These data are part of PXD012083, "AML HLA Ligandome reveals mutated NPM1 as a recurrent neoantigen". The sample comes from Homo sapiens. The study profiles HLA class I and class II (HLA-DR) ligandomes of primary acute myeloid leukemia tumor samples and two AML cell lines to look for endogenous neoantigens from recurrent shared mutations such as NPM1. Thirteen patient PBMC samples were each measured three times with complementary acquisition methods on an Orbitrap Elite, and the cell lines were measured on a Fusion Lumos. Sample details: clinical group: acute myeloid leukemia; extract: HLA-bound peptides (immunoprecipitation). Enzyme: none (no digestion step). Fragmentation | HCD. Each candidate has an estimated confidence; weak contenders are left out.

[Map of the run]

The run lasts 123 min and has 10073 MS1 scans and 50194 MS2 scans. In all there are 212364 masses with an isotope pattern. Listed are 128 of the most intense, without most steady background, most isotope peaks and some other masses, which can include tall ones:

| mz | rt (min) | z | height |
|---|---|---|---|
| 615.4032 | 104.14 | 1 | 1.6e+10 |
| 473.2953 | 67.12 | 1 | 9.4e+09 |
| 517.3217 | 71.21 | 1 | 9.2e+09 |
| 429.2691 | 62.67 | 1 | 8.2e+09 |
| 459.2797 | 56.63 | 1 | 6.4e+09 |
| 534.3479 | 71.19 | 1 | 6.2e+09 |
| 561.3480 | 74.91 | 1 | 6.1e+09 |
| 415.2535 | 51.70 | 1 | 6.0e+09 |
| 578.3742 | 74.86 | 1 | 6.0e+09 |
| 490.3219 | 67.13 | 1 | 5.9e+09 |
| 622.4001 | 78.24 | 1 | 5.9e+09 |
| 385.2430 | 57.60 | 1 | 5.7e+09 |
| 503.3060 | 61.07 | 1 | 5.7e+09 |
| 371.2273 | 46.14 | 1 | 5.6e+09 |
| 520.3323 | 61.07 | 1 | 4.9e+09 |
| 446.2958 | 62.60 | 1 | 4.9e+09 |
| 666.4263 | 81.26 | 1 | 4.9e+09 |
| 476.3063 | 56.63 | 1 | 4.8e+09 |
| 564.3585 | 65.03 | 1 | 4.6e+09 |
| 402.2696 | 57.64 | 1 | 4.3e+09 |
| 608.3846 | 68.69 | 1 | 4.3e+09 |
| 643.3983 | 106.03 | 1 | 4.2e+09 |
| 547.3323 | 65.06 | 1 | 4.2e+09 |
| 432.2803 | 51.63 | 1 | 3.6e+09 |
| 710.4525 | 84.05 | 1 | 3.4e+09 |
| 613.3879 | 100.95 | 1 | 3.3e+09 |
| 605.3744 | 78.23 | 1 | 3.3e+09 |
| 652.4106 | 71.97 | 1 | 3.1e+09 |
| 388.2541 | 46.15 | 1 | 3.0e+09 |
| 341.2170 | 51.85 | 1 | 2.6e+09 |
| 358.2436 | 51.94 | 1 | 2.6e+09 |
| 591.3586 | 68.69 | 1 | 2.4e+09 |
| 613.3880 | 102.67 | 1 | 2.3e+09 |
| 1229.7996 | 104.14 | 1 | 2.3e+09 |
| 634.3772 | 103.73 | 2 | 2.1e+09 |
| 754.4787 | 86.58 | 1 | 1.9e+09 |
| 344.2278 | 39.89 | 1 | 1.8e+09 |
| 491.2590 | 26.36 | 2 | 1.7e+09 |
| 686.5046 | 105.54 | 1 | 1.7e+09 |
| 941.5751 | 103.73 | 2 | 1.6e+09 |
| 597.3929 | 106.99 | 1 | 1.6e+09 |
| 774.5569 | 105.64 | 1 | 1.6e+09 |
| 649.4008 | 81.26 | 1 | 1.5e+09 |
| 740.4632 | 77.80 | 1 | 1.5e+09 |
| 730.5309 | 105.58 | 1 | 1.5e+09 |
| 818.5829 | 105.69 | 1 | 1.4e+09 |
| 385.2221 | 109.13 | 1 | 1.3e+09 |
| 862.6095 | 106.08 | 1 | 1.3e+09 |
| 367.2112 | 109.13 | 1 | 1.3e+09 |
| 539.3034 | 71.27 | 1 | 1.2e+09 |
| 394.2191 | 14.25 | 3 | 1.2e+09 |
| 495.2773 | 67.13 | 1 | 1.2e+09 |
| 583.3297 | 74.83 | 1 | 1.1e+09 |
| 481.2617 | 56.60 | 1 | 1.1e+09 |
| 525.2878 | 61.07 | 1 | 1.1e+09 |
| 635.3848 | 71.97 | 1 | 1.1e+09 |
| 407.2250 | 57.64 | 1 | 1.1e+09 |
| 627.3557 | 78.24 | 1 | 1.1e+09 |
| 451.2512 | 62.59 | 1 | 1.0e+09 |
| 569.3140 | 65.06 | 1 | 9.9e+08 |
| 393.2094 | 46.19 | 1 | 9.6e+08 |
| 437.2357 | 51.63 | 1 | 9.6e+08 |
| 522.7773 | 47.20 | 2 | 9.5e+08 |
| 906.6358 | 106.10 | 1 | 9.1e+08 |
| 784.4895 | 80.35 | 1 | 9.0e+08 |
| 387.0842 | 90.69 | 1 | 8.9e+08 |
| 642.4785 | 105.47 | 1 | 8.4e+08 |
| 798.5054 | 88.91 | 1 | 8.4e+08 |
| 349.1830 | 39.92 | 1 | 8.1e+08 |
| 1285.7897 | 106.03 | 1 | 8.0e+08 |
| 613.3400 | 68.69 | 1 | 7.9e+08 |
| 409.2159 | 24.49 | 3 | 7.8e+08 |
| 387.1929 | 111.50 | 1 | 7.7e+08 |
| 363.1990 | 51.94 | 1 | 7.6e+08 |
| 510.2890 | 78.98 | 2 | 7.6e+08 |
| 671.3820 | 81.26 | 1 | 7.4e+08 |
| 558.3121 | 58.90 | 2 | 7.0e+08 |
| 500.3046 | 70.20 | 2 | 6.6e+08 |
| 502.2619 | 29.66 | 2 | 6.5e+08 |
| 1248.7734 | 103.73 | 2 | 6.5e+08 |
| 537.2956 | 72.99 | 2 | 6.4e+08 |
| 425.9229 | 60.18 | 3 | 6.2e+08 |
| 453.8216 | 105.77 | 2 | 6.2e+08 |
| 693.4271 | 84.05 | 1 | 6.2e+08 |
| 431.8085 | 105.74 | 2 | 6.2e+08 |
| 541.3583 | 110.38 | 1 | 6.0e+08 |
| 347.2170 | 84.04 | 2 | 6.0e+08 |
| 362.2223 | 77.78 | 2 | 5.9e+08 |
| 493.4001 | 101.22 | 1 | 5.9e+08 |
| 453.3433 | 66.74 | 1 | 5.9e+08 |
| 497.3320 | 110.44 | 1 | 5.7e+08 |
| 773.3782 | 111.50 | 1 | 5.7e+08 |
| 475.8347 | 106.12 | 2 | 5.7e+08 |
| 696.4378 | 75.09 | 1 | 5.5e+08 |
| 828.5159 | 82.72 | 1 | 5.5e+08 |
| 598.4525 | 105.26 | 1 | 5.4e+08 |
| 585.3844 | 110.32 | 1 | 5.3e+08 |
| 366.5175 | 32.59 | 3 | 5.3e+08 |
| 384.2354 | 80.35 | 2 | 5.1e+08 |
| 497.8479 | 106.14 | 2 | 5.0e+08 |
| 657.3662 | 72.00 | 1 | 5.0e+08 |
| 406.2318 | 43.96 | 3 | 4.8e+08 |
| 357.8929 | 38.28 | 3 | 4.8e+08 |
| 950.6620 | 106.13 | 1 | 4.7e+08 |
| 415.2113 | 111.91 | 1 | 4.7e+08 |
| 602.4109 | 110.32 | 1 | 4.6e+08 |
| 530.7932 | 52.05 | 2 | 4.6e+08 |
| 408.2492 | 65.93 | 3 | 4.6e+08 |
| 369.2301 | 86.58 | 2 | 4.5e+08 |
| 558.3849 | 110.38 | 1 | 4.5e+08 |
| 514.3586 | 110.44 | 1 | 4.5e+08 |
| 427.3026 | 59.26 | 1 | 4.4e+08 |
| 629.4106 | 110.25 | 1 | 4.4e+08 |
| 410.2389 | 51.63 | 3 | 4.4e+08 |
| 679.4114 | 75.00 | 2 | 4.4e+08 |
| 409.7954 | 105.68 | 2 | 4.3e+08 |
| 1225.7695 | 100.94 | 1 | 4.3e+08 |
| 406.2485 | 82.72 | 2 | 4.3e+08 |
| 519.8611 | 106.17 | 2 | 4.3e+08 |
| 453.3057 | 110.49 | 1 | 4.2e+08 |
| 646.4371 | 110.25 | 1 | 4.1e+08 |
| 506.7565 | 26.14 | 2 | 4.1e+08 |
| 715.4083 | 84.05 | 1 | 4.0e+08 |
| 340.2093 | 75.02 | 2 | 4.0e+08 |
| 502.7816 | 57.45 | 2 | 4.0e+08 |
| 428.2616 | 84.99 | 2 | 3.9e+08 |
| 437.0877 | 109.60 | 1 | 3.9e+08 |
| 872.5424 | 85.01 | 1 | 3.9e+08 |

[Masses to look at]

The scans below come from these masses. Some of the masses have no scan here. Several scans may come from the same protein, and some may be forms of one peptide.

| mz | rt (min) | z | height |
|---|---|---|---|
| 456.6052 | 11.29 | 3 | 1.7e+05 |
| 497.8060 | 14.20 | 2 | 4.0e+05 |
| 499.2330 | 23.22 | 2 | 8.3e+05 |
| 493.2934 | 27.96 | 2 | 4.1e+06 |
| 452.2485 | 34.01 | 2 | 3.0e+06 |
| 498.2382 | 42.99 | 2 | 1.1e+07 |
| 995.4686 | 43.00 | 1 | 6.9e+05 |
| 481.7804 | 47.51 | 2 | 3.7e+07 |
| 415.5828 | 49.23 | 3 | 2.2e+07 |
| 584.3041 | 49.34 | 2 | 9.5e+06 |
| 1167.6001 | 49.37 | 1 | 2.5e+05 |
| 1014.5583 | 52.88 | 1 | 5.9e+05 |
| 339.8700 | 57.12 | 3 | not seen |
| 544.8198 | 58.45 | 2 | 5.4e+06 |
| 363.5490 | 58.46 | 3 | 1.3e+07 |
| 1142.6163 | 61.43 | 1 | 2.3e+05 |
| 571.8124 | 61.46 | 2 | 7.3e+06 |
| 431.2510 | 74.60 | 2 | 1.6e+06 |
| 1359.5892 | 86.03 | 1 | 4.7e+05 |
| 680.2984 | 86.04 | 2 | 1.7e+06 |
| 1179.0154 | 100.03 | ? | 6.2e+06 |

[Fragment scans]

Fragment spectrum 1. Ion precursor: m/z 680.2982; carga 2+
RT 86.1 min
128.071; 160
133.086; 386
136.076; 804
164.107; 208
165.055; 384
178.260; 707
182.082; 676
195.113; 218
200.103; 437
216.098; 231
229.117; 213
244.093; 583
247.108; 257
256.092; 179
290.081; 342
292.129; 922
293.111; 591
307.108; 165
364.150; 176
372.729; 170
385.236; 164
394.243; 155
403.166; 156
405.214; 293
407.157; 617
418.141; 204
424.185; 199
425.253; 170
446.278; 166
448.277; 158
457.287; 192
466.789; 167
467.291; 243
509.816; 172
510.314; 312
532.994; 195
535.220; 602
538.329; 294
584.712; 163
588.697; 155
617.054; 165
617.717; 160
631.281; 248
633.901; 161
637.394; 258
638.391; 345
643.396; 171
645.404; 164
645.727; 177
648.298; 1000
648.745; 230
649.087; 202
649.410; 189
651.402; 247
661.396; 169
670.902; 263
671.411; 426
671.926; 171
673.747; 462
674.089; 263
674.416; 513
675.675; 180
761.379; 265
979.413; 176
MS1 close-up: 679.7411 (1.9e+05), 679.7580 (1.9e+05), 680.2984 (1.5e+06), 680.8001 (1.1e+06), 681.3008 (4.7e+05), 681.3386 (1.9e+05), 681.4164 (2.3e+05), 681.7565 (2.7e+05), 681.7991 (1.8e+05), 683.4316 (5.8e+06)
Peptide call: NEYQLIDCAQY, 0.99
Interpreted peaks: 182.082 -> y1 +Y | 244.093 -> b2 +NE | 407.157 -> b3 +Y | 535.220 -> b4 +Q | 648.298 -> b5 +L | 761.379 -> b6 +I | 979.413 -> b8 +DC | 292.129 -> y2-H2O | 293.111 -> y2-NH3 | 364.150 -> y3-NH3 | 631.281 -> b5-NH3 | 216.098 -> a2 | 290.081 -> int DCA | 403.166 -> int IDCA | 405.214 -> int YQL | 418.141 -> int DCAQ | 136.076 -> Y immonium

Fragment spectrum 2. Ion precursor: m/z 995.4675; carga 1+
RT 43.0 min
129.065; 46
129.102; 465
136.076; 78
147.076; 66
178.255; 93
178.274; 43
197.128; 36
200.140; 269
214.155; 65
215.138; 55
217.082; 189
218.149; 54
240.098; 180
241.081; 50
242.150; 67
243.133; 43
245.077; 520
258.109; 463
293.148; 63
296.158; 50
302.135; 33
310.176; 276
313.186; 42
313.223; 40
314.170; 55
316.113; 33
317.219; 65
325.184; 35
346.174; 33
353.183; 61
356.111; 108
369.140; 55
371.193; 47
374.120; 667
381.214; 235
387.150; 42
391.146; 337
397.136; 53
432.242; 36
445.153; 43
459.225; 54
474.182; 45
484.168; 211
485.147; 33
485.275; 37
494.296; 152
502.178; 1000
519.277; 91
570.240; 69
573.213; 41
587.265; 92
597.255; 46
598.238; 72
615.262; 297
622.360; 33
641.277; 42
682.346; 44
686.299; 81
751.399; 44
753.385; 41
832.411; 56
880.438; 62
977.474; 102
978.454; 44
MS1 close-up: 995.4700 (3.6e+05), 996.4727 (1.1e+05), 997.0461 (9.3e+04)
Peptide call: DEEQIAKY, 0.99
Interpreted peaks: 310.176 -> y2 +KY | 381.214 -> y3 +A | 494.296 -> y4 +I | 622.360 -> y5 +Q | 751.399 -> y6 +E | 880.438 -> y7 +E | 245.077 -> b2 +DE | 374.120 -> b3 +E | 502.178 -> b4 +Q | 615.262 -> b5 +I | 686.299 -> b6 +A | 484.168 -> b4-H2O | 485.147 -> b4-NH3 | 597.255 -> b5-H2O | 598.238 -> b5-NH3 | 217.082 -> a2 | 474.182 -> a4 | 587.265 -> a5 | 200.140 -> int AK | 214.155 -> int QI-CO | 240.098 -> int EQ-H2O | 242.150 -> int QI | 258.109 -> int EQ | 313.186 -> int QIA | 313.223 -> int IAK | 353.183 -> int EQI-H2O | 369.140 -> int EEQ-H2O | 371.193 -> int EQI | 387.150 -> int EEQ | 136.076 -> Y immonium
Probable co-eluting peptide: EIAYSDVAK [z=1] - 218.149 -> y2 | 243.133 -> b2 | 314.170 -> b3 | 317.219 -> y3 | 519.277 -> y5 | 682.346 -> y6

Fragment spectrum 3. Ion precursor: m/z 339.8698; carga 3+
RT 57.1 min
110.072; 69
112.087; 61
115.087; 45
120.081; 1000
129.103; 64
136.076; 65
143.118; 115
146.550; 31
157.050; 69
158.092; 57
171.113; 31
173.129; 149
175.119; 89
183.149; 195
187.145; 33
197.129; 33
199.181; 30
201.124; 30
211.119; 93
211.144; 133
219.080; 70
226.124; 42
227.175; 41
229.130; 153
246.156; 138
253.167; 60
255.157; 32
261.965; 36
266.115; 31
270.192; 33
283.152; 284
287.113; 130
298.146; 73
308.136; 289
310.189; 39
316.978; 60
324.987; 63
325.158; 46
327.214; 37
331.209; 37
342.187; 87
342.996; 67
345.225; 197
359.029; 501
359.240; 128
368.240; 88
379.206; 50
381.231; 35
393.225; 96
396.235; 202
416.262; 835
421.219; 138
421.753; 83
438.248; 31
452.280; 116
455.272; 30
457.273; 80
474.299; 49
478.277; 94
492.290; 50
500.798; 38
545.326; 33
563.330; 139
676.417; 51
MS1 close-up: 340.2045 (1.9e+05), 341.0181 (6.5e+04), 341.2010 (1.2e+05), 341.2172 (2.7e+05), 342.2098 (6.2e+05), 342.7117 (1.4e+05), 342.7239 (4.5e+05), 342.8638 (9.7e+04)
Peptide call: NARLFGIRA, 0.99
Interpreted peaks: 246.156 -> y2 +RA | 359.240 -> y3 +I | 416.262 -> y4 +G | 563.330 -> y5 +F | 676.417 -> y6 +L | 452.280 -> y8^2 +AR | 342.187 -> b3 +NAR | 455.272 -> b4 +L | 229.130 -> y2-NH3 | 325.158 -> b3-NH3 | 438.248 -> b4-NH3 | 158.092 -> a2 | 327.214 -> int GIR | 112.087 -> R-NH3 immonium | 120.081 -> F immonium

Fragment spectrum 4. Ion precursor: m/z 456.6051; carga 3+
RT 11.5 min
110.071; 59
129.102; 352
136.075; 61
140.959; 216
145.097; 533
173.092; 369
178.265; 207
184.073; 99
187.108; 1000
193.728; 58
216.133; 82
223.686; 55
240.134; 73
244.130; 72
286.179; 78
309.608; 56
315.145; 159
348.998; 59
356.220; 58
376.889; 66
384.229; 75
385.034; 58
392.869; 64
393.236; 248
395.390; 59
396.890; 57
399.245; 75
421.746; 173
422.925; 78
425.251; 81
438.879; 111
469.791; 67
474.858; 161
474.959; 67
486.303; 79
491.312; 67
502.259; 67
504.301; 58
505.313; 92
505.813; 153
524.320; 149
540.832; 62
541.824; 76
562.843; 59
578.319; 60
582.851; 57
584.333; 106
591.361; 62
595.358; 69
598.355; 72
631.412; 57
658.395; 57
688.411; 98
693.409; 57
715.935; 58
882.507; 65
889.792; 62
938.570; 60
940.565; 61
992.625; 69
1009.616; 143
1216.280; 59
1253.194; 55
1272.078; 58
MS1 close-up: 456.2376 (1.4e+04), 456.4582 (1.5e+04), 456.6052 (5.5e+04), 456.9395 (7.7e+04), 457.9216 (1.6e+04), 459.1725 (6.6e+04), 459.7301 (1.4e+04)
Peptide call: TAASKKAPAQKVPA, 0.90
Interpreted peaks: 187.108 -> y2 +PA | 286.179 -> y3 +V | 562.843 -> y11^2 | 598.355 -> y12^2 +A | 399.245 -> y12^3 | 422.925 -> y13^3 +A | 173.092 -> b2 +TA | 244.130 -> b3 +A | 658.395 -> b7 | 541.824 -> b11^2 | 591.361 -> b12^2 +V | 582.851 -> b12-NH3^2 | 145.097 -> a2 | 216.133 -> a3 | 240.134 -> int APA | 425.251 -> int PAQK | 524.320 -> int PAQKV

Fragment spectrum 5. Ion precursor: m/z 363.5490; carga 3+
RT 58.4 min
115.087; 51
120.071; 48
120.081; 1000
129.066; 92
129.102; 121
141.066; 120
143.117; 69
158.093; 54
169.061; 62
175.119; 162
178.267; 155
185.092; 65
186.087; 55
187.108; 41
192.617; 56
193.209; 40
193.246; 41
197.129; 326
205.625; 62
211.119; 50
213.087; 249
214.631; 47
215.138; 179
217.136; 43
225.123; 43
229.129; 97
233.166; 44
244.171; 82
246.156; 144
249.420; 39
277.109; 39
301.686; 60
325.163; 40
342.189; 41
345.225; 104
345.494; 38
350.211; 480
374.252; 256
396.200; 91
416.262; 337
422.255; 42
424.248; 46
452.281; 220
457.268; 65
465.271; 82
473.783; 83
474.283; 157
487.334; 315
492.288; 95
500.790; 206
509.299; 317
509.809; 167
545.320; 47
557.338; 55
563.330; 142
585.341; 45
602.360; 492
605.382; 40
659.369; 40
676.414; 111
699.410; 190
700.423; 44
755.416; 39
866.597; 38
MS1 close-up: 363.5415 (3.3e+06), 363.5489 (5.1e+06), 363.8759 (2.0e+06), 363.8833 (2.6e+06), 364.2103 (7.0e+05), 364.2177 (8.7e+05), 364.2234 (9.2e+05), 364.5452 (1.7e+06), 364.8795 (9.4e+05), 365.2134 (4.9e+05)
Relative to scan 3, the neutral mass is about 71.04 Da heavier. Shared peaks include scan 3's y2, y4, y5, y6 and y8^2.
Peptide call: ANARLFGIRA, 0.99
Interpreted peaks: 246.156 -> y2 +RA | 416.262 -> y4 +GI | 563.330 -> y5 +F | 676.414 -> y6 +L | 452.281 -> y8^2 +AR | 509.299 -> y9^2 +N | 186.087 -> b2 +AN | 500.790 -> y9-NH3^2 | 169.061 -> b2-NH3 | 396.200 -> b4-NH3 | 158.093 -> a2 | 229.129 -> a3 | 342.189 -> int NAR | 474.283 -> int RLFG | 120.081 -> F immonium
Probable co-eluting peptide: EIFPDIKAR [z=3] - 175.119 -> y1 | 374.252 -> y3 | 487.334 -> y4 | 602.360 -> y5 | 699.410 -> y6

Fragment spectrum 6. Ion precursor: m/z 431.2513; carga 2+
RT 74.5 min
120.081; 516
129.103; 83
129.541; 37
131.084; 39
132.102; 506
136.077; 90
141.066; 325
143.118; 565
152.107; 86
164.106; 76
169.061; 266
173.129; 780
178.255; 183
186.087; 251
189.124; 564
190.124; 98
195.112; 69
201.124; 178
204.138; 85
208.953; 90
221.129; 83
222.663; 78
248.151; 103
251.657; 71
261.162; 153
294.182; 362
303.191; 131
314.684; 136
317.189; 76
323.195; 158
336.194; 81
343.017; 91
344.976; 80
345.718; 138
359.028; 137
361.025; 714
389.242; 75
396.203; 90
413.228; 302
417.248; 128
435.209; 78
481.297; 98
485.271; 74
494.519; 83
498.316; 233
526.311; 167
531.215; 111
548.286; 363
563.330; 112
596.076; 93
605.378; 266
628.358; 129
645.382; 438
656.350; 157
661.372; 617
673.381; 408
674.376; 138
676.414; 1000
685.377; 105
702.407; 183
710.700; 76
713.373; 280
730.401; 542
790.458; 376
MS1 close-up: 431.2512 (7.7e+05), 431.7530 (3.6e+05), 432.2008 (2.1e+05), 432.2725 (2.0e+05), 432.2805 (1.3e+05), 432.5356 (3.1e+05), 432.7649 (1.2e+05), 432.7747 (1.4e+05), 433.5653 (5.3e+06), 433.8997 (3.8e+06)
Relative to scan 5, the neutral mass is about 227.14 Da lighter. Recurring here: that scan's b2. Moved by the same mass: that scan's y4 to 189.124 (y2 here), y5 to 336.194 (y3 here).
Peptide call: ANARLFGI, 0.99
Interpreted peaks: 132.102 -> y1 +I | 189.124 -> y2 +G | 336.194 -> y3 +F | 605.378 -> y5 +RL | 303.191 -> y5^2 | 676.414 -> y6 +A | 790.458 -> y7 +N | 186.087 -> b2 +AN | 413.228 -> b4 +AR | 526.311 -> b5 +L | 673.381 -> b6 +F | 730.401 -> b7 +G | 169.061 -> b2-NH3 | 396.203 -> b4-NH3 | 656.350 -> b6-NH3 | 713.373 -> b7-NH3 | 498.316 -> a5 | 645.382 -> a6 | 702.407 -> a7 | 261.162 -> int LF | 120.081 -> F immonium

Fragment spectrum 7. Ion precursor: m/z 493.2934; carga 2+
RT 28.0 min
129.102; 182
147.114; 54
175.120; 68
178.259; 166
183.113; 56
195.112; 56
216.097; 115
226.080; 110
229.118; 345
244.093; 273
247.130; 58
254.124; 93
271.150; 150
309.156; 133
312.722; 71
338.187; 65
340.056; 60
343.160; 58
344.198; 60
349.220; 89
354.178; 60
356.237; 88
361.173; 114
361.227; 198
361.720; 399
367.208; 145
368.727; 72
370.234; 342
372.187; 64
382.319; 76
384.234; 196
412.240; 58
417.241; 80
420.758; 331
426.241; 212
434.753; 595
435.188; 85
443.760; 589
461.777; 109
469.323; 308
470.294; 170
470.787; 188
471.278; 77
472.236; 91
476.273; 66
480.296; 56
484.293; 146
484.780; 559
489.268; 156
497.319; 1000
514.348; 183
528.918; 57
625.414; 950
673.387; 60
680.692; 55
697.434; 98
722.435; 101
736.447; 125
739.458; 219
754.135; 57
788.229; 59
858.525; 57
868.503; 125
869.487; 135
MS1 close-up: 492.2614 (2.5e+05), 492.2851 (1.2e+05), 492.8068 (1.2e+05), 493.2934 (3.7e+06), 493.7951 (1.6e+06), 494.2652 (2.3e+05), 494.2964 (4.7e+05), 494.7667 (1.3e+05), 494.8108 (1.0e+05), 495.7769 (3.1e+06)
Peptide call: NRIIKNEV, 0.99
Interpreted peaks: 247.130 -> y2 +EV | 361.173 -> y3 +N | 489.268 -> y4 +K | 271.150 -> b2 +NR | 384.234 -> b3 +I | 497.319 -> b4 +I | 625.414 -> b5 +K | 739.458 -> b6 +N | 370.234 -> b6^2 | 868.503 -> b7 +E | 434.753 -> b7^2 | 229.118 -> y2-H2O | 343.160 -> y3-H2O | 472.236 -> y4-NH3 | 697.434 -> y6-H2O | 349.220 -> y6-H2O^2 | 254.124 -> b2-NH3 | 367.208 -> b3-NH3 | 480.296 -> b4-NH3 | 722.435 -> b6-NH3 | 361.227 -> b6-H2O^2 | 361.720 -> b6-NH3^2 | 426.241 -> b7-NH3^2 | 356.237 -> a3 | 469.323 -> a4 | 484.293 -> parent-H2O^2 | 484.780 -> parent-NH3^2 | 216.097 -> int NE-CO | 244.093 -> int NE | 354.178 -> int KNE-H2O | 372.187 -> int KNE

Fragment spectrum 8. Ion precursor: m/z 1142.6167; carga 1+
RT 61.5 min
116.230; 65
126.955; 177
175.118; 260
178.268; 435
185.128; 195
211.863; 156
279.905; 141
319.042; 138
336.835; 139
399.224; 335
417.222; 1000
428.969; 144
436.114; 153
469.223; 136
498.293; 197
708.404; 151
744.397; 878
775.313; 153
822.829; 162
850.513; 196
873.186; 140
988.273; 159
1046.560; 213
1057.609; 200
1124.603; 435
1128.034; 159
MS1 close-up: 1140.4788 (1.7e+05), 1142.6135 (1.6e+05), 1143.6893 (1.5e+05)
Peptide call: AIVDVIDQNR, 0.99
Interpreted peaks: 175.118 -> y1 +R | 417.222 -> y3 +QN | 744.397 -> y6 +VID | 185.128 -> b2 +AI | 399.224 -> b4 +VD | 498.293 -> b5 +V | 708.404 -> b7-H2O | 1124.603 -> parent-H2O

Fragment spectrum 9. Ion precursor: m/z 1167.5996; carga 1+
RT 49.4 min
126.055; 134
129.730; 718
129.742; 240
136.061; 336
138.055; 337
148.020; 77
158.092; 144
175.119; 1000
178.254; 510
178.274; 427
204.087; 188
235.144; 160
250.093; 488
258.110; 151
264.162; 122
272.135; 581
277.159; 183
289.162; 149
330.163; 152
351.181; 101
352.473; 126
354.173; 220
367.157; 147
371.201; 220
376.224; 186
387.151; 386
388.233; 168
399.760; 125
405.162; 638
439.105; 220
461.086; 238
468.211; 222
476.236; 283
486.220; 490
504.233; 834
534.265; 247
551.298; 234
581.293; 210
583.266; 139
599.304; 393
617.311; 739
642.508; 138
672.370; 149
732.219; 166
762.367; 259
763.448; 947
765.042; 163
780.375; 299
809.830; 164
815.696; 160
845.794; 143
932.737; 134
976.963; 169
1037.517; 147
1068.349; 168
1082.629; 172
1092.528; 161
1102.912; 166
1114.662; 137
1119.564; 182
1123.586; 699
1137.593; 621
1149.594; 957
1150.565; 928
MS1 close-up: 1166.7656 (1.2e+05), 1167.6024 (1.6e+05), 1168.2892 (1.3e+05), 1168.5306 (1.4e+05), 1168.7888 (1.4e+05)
Peptide call: SSTEVLYVNR, 0.99
Interpreted peaks: 175.119 -> y1 +R | 289.162 -> y2 +N | 388.233 -> y3 +V | 551.298 -> y4 +Y | 763.448 -> y6 +VL | 405.162 -> b4 | 504.233 -> b5 +V | 617.311 -> b6 +L | 780.375 -> b7 +Y | 486.220 -> b5-H2O | 599.304 -> b6-H2O | 762.367 -> b7-H2O | 476.236 -> a5 | 1149.594 -> parent-H2O | 1150.565 -> parent-NH3 | 376.224 -> int VLY

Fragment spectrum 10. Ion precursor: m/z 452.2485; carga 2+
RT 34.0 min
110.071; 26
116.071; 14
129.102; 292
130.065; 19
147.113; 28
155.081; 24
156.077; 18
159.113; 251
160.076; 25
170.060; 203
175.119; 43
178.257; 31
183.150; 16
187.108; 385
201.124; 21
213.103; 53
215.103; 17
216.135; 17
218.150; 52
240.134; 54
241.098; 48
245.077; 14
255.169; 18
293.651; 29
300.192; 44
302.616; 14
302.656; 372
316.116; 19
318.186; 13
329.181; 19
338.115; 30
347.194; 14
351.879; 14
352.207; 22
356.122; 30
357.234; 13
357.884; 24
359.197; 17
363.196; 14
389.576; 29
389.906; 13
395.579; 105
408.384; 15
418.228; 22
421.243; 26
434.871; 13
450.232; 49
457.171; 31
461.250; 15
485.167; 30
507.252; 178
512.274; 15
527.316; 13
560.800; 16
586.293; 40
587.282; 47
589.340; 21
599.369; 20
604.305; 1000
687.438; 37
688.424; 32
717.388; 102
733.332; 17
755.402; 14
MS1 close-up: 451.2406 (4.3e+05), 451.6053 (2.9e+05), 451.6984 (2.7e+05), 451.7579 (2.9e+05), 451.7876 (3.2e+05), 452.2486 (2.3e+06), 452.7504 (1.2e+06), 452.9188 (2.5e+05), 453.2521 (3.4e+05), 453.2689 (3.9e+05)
Peptide call: SVIPGSTSR, 0.99
Interpreted peaks: 175.119 -> y1 +R | 363.196 -> y3 +TS | 450.232 -> y4 +S | 507.252 -> y5 +G | 604.305 -> y6 +P | 302.656 -> y6^2 | 717.388 -> y7 +I | 359.197 -> y7^2 | 187.108 -> b2 +SV | 300.192 -> b3 +I | 586.293 -> y6-H2O | 587.282 -> y6-NH3 | 293.651 -> y6-H2O^2 | 159.113 -> a2 | 155.081 -> int PG

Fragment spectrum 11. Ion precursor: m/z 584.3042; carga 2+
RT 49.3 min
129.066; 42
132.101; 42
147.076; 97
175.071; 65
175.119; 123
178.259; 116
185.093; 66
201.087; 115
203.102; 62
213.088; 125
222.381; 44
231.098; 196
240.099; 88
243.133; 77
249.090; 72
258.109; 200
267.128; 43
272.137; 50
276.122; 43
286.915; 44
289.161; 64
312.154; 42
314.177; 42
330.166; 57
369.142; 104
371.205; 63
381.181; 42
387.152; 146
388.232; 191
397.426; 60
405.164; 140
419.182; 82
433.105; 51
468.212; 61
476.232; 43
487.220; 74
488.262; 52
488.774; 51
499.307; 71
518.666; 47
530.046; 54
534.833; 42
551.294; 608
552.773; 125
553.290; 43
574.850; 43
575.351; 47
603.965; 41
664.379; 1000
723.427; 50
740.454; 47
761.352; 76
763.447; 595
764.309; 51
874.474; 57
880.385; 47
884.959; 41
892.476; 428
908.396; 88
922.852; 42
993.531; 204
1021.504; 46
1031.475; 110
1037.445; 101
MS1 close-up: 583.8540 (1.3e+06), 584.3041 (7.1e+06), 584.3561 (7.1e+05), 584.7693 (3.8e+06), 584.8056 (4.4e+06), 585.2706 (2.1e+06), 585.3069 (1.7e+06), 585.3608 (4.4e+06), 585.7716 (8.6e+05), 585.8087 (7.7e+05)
The same neutral mass as scan 9, in a different charge state and at about the same time. Shared peaks include that scan's b4, y1, y2, y3, y4 and y6.
Peptide call: SSTEVLYVNR, 0.99
Interpreted peaks: 175.119 -> y1 +R | 289.161 -> y2 +N | 388.232 -> y3 +V | 551.294 -> y4 +Y | 664.379 -> y5 +L | 763.447 -> y6 +V | 892.476 -> y7 +E | 993.531 -> y8 +T | 175.071 -> b2 +SS | 276.122 -> b3 +T | 405.164 -> b4 +E | 272.137 -> y2-NH3 | 371.205 -> y3-NH3 | 874.474 -> y7-H2O | 488.262 -> y8-H2O^2 | 258.109 -> b3-H2O | 387.152 -> b4-H2O | 147.076 -> a2 | 203.102 -> int TE-CO | 213.088 -> int TE-H2O | 231.098 -> int TE | 312.154 -> int TEV-H2O | 330.166 -> int TEV

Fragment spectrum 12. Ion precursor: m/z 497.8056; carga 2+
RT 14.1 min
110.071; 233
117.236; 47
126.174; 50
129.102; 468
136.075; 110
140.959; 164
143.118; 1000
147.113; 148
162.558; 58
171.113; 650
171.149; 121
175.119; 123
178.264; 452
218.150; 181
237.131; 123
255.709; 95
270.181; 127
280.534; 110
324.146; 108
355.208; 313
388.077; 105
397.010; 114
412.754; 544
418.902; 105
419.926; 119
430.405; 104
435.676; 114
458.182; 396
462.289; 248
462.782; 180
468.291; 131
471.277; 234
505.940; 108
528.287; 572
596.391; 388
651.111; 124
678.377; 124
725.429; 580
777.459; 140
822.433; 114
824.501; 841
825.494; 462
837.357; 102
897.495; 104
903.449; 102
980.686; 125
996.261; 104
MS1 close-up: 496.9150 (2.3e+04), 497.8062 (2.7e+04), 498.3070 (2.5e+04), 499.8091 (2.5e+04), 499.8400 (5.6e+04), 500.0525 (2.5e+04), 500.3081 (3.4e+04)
Peptide call: AVVEKIHAK, 0.99
Interpreted peaks: 147.113 -> y1 +K | 218.150 -> y2 +A | 355.208 -> y3 +H | 468.291 -> y4 +I | 596.391 -> y5 +K | 725.429 -> y6 +E | 824.501 -> y7 +V | 412.754 -> y7^2 | 462.289 -> y8^2 +V | 171.113 -> b2 +AV | 270.181 -> b3 +V | 777.459 -> b7 | 129.102 -> y1-H2O | 143.118 -> a2 | 110.071 -> H immonium

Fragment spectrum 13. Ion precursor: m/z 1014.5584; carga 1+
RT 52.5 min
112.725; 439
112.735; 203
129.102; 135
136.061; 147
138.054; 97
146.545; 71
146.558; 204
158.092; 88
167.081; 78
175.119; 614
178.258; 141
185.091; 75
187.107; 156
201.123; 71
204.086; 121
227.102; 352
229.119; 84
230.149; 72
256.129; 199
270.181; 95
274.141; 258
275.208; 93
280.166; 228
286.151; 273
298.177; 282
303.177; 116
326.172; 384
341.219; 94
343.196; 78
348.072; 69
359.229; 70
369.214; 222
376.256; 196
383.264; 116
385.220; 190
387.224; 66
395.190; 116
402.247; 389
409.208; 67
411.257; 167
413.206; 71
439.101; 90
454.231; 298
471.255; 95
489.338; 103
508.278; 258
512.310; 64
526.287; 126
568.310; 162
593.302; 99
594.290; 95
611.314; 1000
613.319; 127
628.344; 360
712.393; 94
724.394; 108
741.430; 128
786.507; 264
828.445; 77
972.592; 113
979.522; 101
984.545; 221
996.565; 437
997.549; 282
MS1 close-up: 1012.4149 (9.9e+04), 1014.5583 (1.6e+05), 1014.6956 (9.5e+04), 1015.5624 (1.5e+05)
Peptide call: SVSLPEVQR, 0.99
Interpreted peaks: 175.119 -> y1 +R | 303.177 -> y2 +Q | 402.247 -> y3 +V | 628.344 -> y5 +PE | 741.430 -> y6 +L | 187.107 -> b2 +SV | 274.141 -> b3 +S | 387.224 -> b4 +L | 613.319 -> b6 +PE | 712.393 -> b7 +V | 611.314 -> y5-NH3 | 724.394 -> y6-NH3 | 369.214 -> b4-H2O | 359.229 -> a4 | 996.565 -> parent-H2O | 280.166 -> int SLP-H2O | 298.177 -> int SLP | 326.172 -> int PEV | 454.231 -> int PEVQ

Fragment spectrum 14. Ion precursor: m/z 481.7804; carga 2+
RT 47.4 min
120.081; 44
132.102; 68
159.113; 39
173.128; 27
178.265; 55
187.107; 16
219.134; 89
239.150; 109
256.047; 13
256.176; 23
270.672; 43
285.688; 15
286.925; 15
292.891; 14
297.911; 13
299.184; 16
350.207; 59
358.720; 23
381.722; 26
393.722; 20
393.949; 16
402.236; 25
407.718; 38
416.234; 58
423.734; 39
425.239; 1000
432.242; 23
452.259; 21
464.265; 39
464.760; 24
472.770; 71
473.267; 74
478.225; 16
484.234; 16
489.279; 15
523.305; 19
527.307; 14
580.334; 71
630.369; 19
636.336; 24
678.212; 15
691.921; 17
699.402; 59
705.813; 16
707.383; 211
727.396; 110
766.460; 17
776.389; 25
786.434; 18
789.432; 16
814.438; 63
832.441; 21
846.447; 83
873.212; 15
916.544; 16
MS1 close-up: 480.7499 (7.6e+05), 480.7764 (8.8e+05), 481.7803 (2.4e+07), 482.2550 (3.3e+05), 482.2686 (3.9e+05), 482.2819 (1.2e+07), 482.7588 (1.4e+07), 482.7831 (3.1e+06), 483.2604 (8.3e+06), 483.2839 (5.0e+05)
Peptide call: VRAGRGFSL, 0.99
Interpreted peaks: 132.102 -> y1 +L | 219.134 -> y2 +S | 636.336 -> y6 | 707.383 -> y7 +A | 432.242 -> y8^2 +R | 256.176 -> b2 +VR | 270.672 -> b5^2 +AGR | 299.184 -> b6^2 +G | 416.234 -> b8^2 +FS | 846.447 -> y8-NH3 | 423.734 -> y8-NH3^2 | 239.150 -> b2-NH3 | 523.305 -> b5-NH3 | 580.334 -> b6-NH3 | 727.396 -> b7-NH3 | 814.438 -> b8-NH3 | 407.718 -> b8-NH3^2 | 472.770 -> parent-H2O^2 | 473.267 -> parent-NH3^2 | 120.081 -> F immonium

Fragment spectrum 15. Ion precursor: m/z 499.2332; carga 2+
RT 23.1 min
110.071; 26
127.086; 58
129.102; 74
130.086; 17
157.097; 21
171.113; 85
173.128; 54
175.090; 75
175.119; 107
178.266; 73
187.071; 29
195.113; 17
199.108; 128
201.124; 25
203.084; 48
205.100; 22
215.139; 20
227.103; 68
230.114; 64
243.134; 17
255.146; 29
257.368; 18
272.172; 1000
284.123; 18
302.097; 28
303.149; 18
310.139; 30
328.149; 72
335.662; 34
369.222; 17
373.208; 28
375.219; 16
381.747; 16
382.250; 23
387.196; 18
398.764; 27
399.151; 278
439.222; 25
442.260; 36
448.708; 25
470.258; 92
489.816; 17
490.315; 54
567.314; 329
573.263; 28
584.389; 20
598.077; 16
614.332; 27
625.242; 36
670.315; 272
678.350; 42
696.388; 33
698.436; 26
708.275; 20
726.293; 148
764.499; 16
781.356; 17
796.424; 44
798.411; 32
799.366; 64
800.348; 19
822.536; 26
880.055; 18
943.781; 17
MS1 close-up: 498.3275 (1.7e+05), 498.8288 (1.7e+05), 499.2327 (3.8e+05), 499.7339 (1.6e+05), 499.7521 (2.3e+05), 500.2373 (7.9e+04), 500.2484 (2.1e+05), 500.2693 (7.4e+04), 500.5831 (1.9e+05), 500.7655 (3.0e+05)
Peptide call: TPEPGEDPR, 0.99
Interpreted peaks: 175.119 -> y1 +R | 272.172 -> y2 +P | 387.196 -> y3 +D | 573.263 -> y5 +GE | 670.315 -> y6 +P | 335.662 -> y6^2 | 448.708 -> y8^2 +PE | 199.108 -> b2 +TP | 328.149 -> b3 +E | 726.293 -> b7 | 255.146 -> y2-NH3 | 310.139 -> b3-H2O | 171.113 -> a2 | 187.071 -> int GE | 227.103 -> int PE | 284.123 -> int EPG | 302.097 -> int GED | 399.151 -> int PGED | 625.242 -> int PEPGED

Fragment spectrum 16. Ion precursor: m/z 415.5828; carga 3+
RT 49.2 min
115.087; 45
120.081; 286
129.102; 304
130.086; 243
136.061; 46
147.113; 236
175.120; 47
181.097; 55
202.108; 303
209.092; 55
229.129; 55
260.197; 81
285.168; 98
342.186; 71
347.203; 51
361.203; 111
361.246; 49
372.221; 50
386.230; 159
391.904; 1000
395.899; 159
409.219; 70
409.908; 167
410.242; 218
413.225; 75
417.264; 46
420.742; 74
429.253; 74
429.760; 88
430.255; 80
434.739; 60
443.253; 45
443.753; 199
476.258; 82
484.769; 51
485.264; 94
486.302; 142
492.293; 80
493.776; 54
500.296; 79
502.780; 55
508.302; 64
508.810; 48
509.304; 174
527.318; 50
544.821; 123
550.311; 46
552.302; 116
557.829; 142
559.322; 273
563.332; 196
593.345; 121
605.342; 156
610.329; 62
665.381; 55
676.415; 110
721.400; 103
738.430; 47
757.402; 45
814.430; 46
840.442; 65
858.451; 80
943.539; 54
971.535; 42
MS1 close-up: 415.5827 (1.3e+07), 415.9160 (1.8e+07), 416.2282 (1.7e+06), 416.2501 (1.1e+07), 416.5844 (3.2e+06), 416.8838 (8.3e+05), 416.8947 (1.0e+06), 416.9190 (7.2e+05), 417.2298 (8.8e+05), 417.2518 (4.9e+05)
Compared with scan 5, the neutral mass is about 156.10 Da heavier. Shared peaks include that scan's y5, y6 and y9^2. Moved by the same mass: scan 5's b2 to 342.186 (b3 here).
Peptide call: RANARLFGIRA, 0.99
Interpreted peaks: 563.332 -> y5 | 676.415 -> y6 +L | 509.304 -> y9^2 +NAR | 544.821 -> y10^2 +A | 342.186 -> b3 +RAN | 413.225 -> b4 +A | 285.168 -> b5^2 +R | 443.753 -> b8^2 +LFG | 500.296 -> b9^2 +I | 229.129 -> y2-NH3 | 552.302 -> b5-NH3 | 665.381 -> b6-NH3 | 409.908 -> parent-NH3^3 | 417.264 -> int RLF | 120.081 -> F immonium | 410.242 -> parent-NH3^3 iso1

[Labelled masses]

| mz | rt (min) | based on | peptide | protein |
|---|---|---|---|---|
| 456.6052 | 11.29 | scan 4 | TAASKKAPAQKVPA | RPL14 |
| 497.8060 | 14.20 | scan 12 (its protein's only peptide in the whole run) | AVVEKIHAK | GTPBP2 (rests on one peptide) |
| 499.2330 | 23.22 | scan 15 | TPEPGEDPR | GNAS |
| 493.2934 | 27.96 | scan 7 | NRIIKNEV | RPL14 |
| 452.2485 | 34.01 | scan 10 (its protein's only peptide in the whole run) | SVIPGSTSR | CAMKK1 (rests on one peptide) |
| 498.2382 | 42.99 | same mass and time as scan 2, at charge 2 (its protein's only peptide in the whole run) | DEEQIAKY | ESF1 (rests on one peptide) |
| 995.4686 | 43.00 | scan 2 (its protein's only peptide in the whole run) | DEEQIAKY | ESF1 (rests on one peptide) |
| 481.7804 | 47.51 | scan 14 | VRAGRGFSL | RPL13 |
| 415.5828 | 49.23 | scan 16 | RANARLFGIRA | RPL13 |
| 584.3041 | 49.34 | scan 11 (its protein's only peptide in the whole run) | SSTEVLYVNR | VPS18 (rests on one peptide) |
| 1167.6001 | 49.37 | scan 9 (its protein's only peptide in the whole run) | SSTEVLYVNR | VPS18 (rests on one peptide) |
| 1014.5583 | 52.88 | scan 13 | SVSLPEVQR | ESYT2 |
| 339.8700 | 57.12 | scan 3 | NARLFGIRA | RPL13 |
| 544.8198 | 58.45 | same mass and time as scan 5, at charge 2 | ANARLFGIRA | RPL13 |
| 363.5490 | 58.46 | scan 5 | ANARLFGIRA | RPL13 |
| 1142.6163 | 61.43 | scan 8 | AIVDVIDQNR | RPL14 |
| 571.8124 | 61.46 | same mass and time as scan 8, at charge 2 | AIVDVIDQNR | RPL14 |
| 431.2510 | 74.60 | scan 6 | ANARLFGI | RPL13 |
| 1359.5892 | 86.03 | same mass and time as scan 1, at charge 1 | NEYQLIDCAQY | GNAS (or a close relative) |
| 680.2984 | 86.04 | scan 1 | NEYQLIDCAQY | GNAS (or a close relative) |
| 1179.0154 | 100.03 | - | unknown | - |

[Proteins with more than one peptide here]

- Scans 1 and 15: 2 peptides of Guanine nucleotide-binding protein G(s) subunit alpha isoforms short (GNAS, P63092). These scans cover residues 167-177 and 325-333 of its 394 residues. 1 of the peptides could also come from a close relative.
- Scans 3, 5, 6, 14 and 16: 5 peptides of Large ribosomal subunit protein eL13 (RPL13, P26373). These scans cover residues 70-78 and 186-196 of its 211 residues.
- Scans 4, 7 and 8: 3 peptides of Large ribosomal subunit protein eL14 (RPL14, P50914). These scans cover residues 26-35, 120-127 and 167-180 of its 215 residues.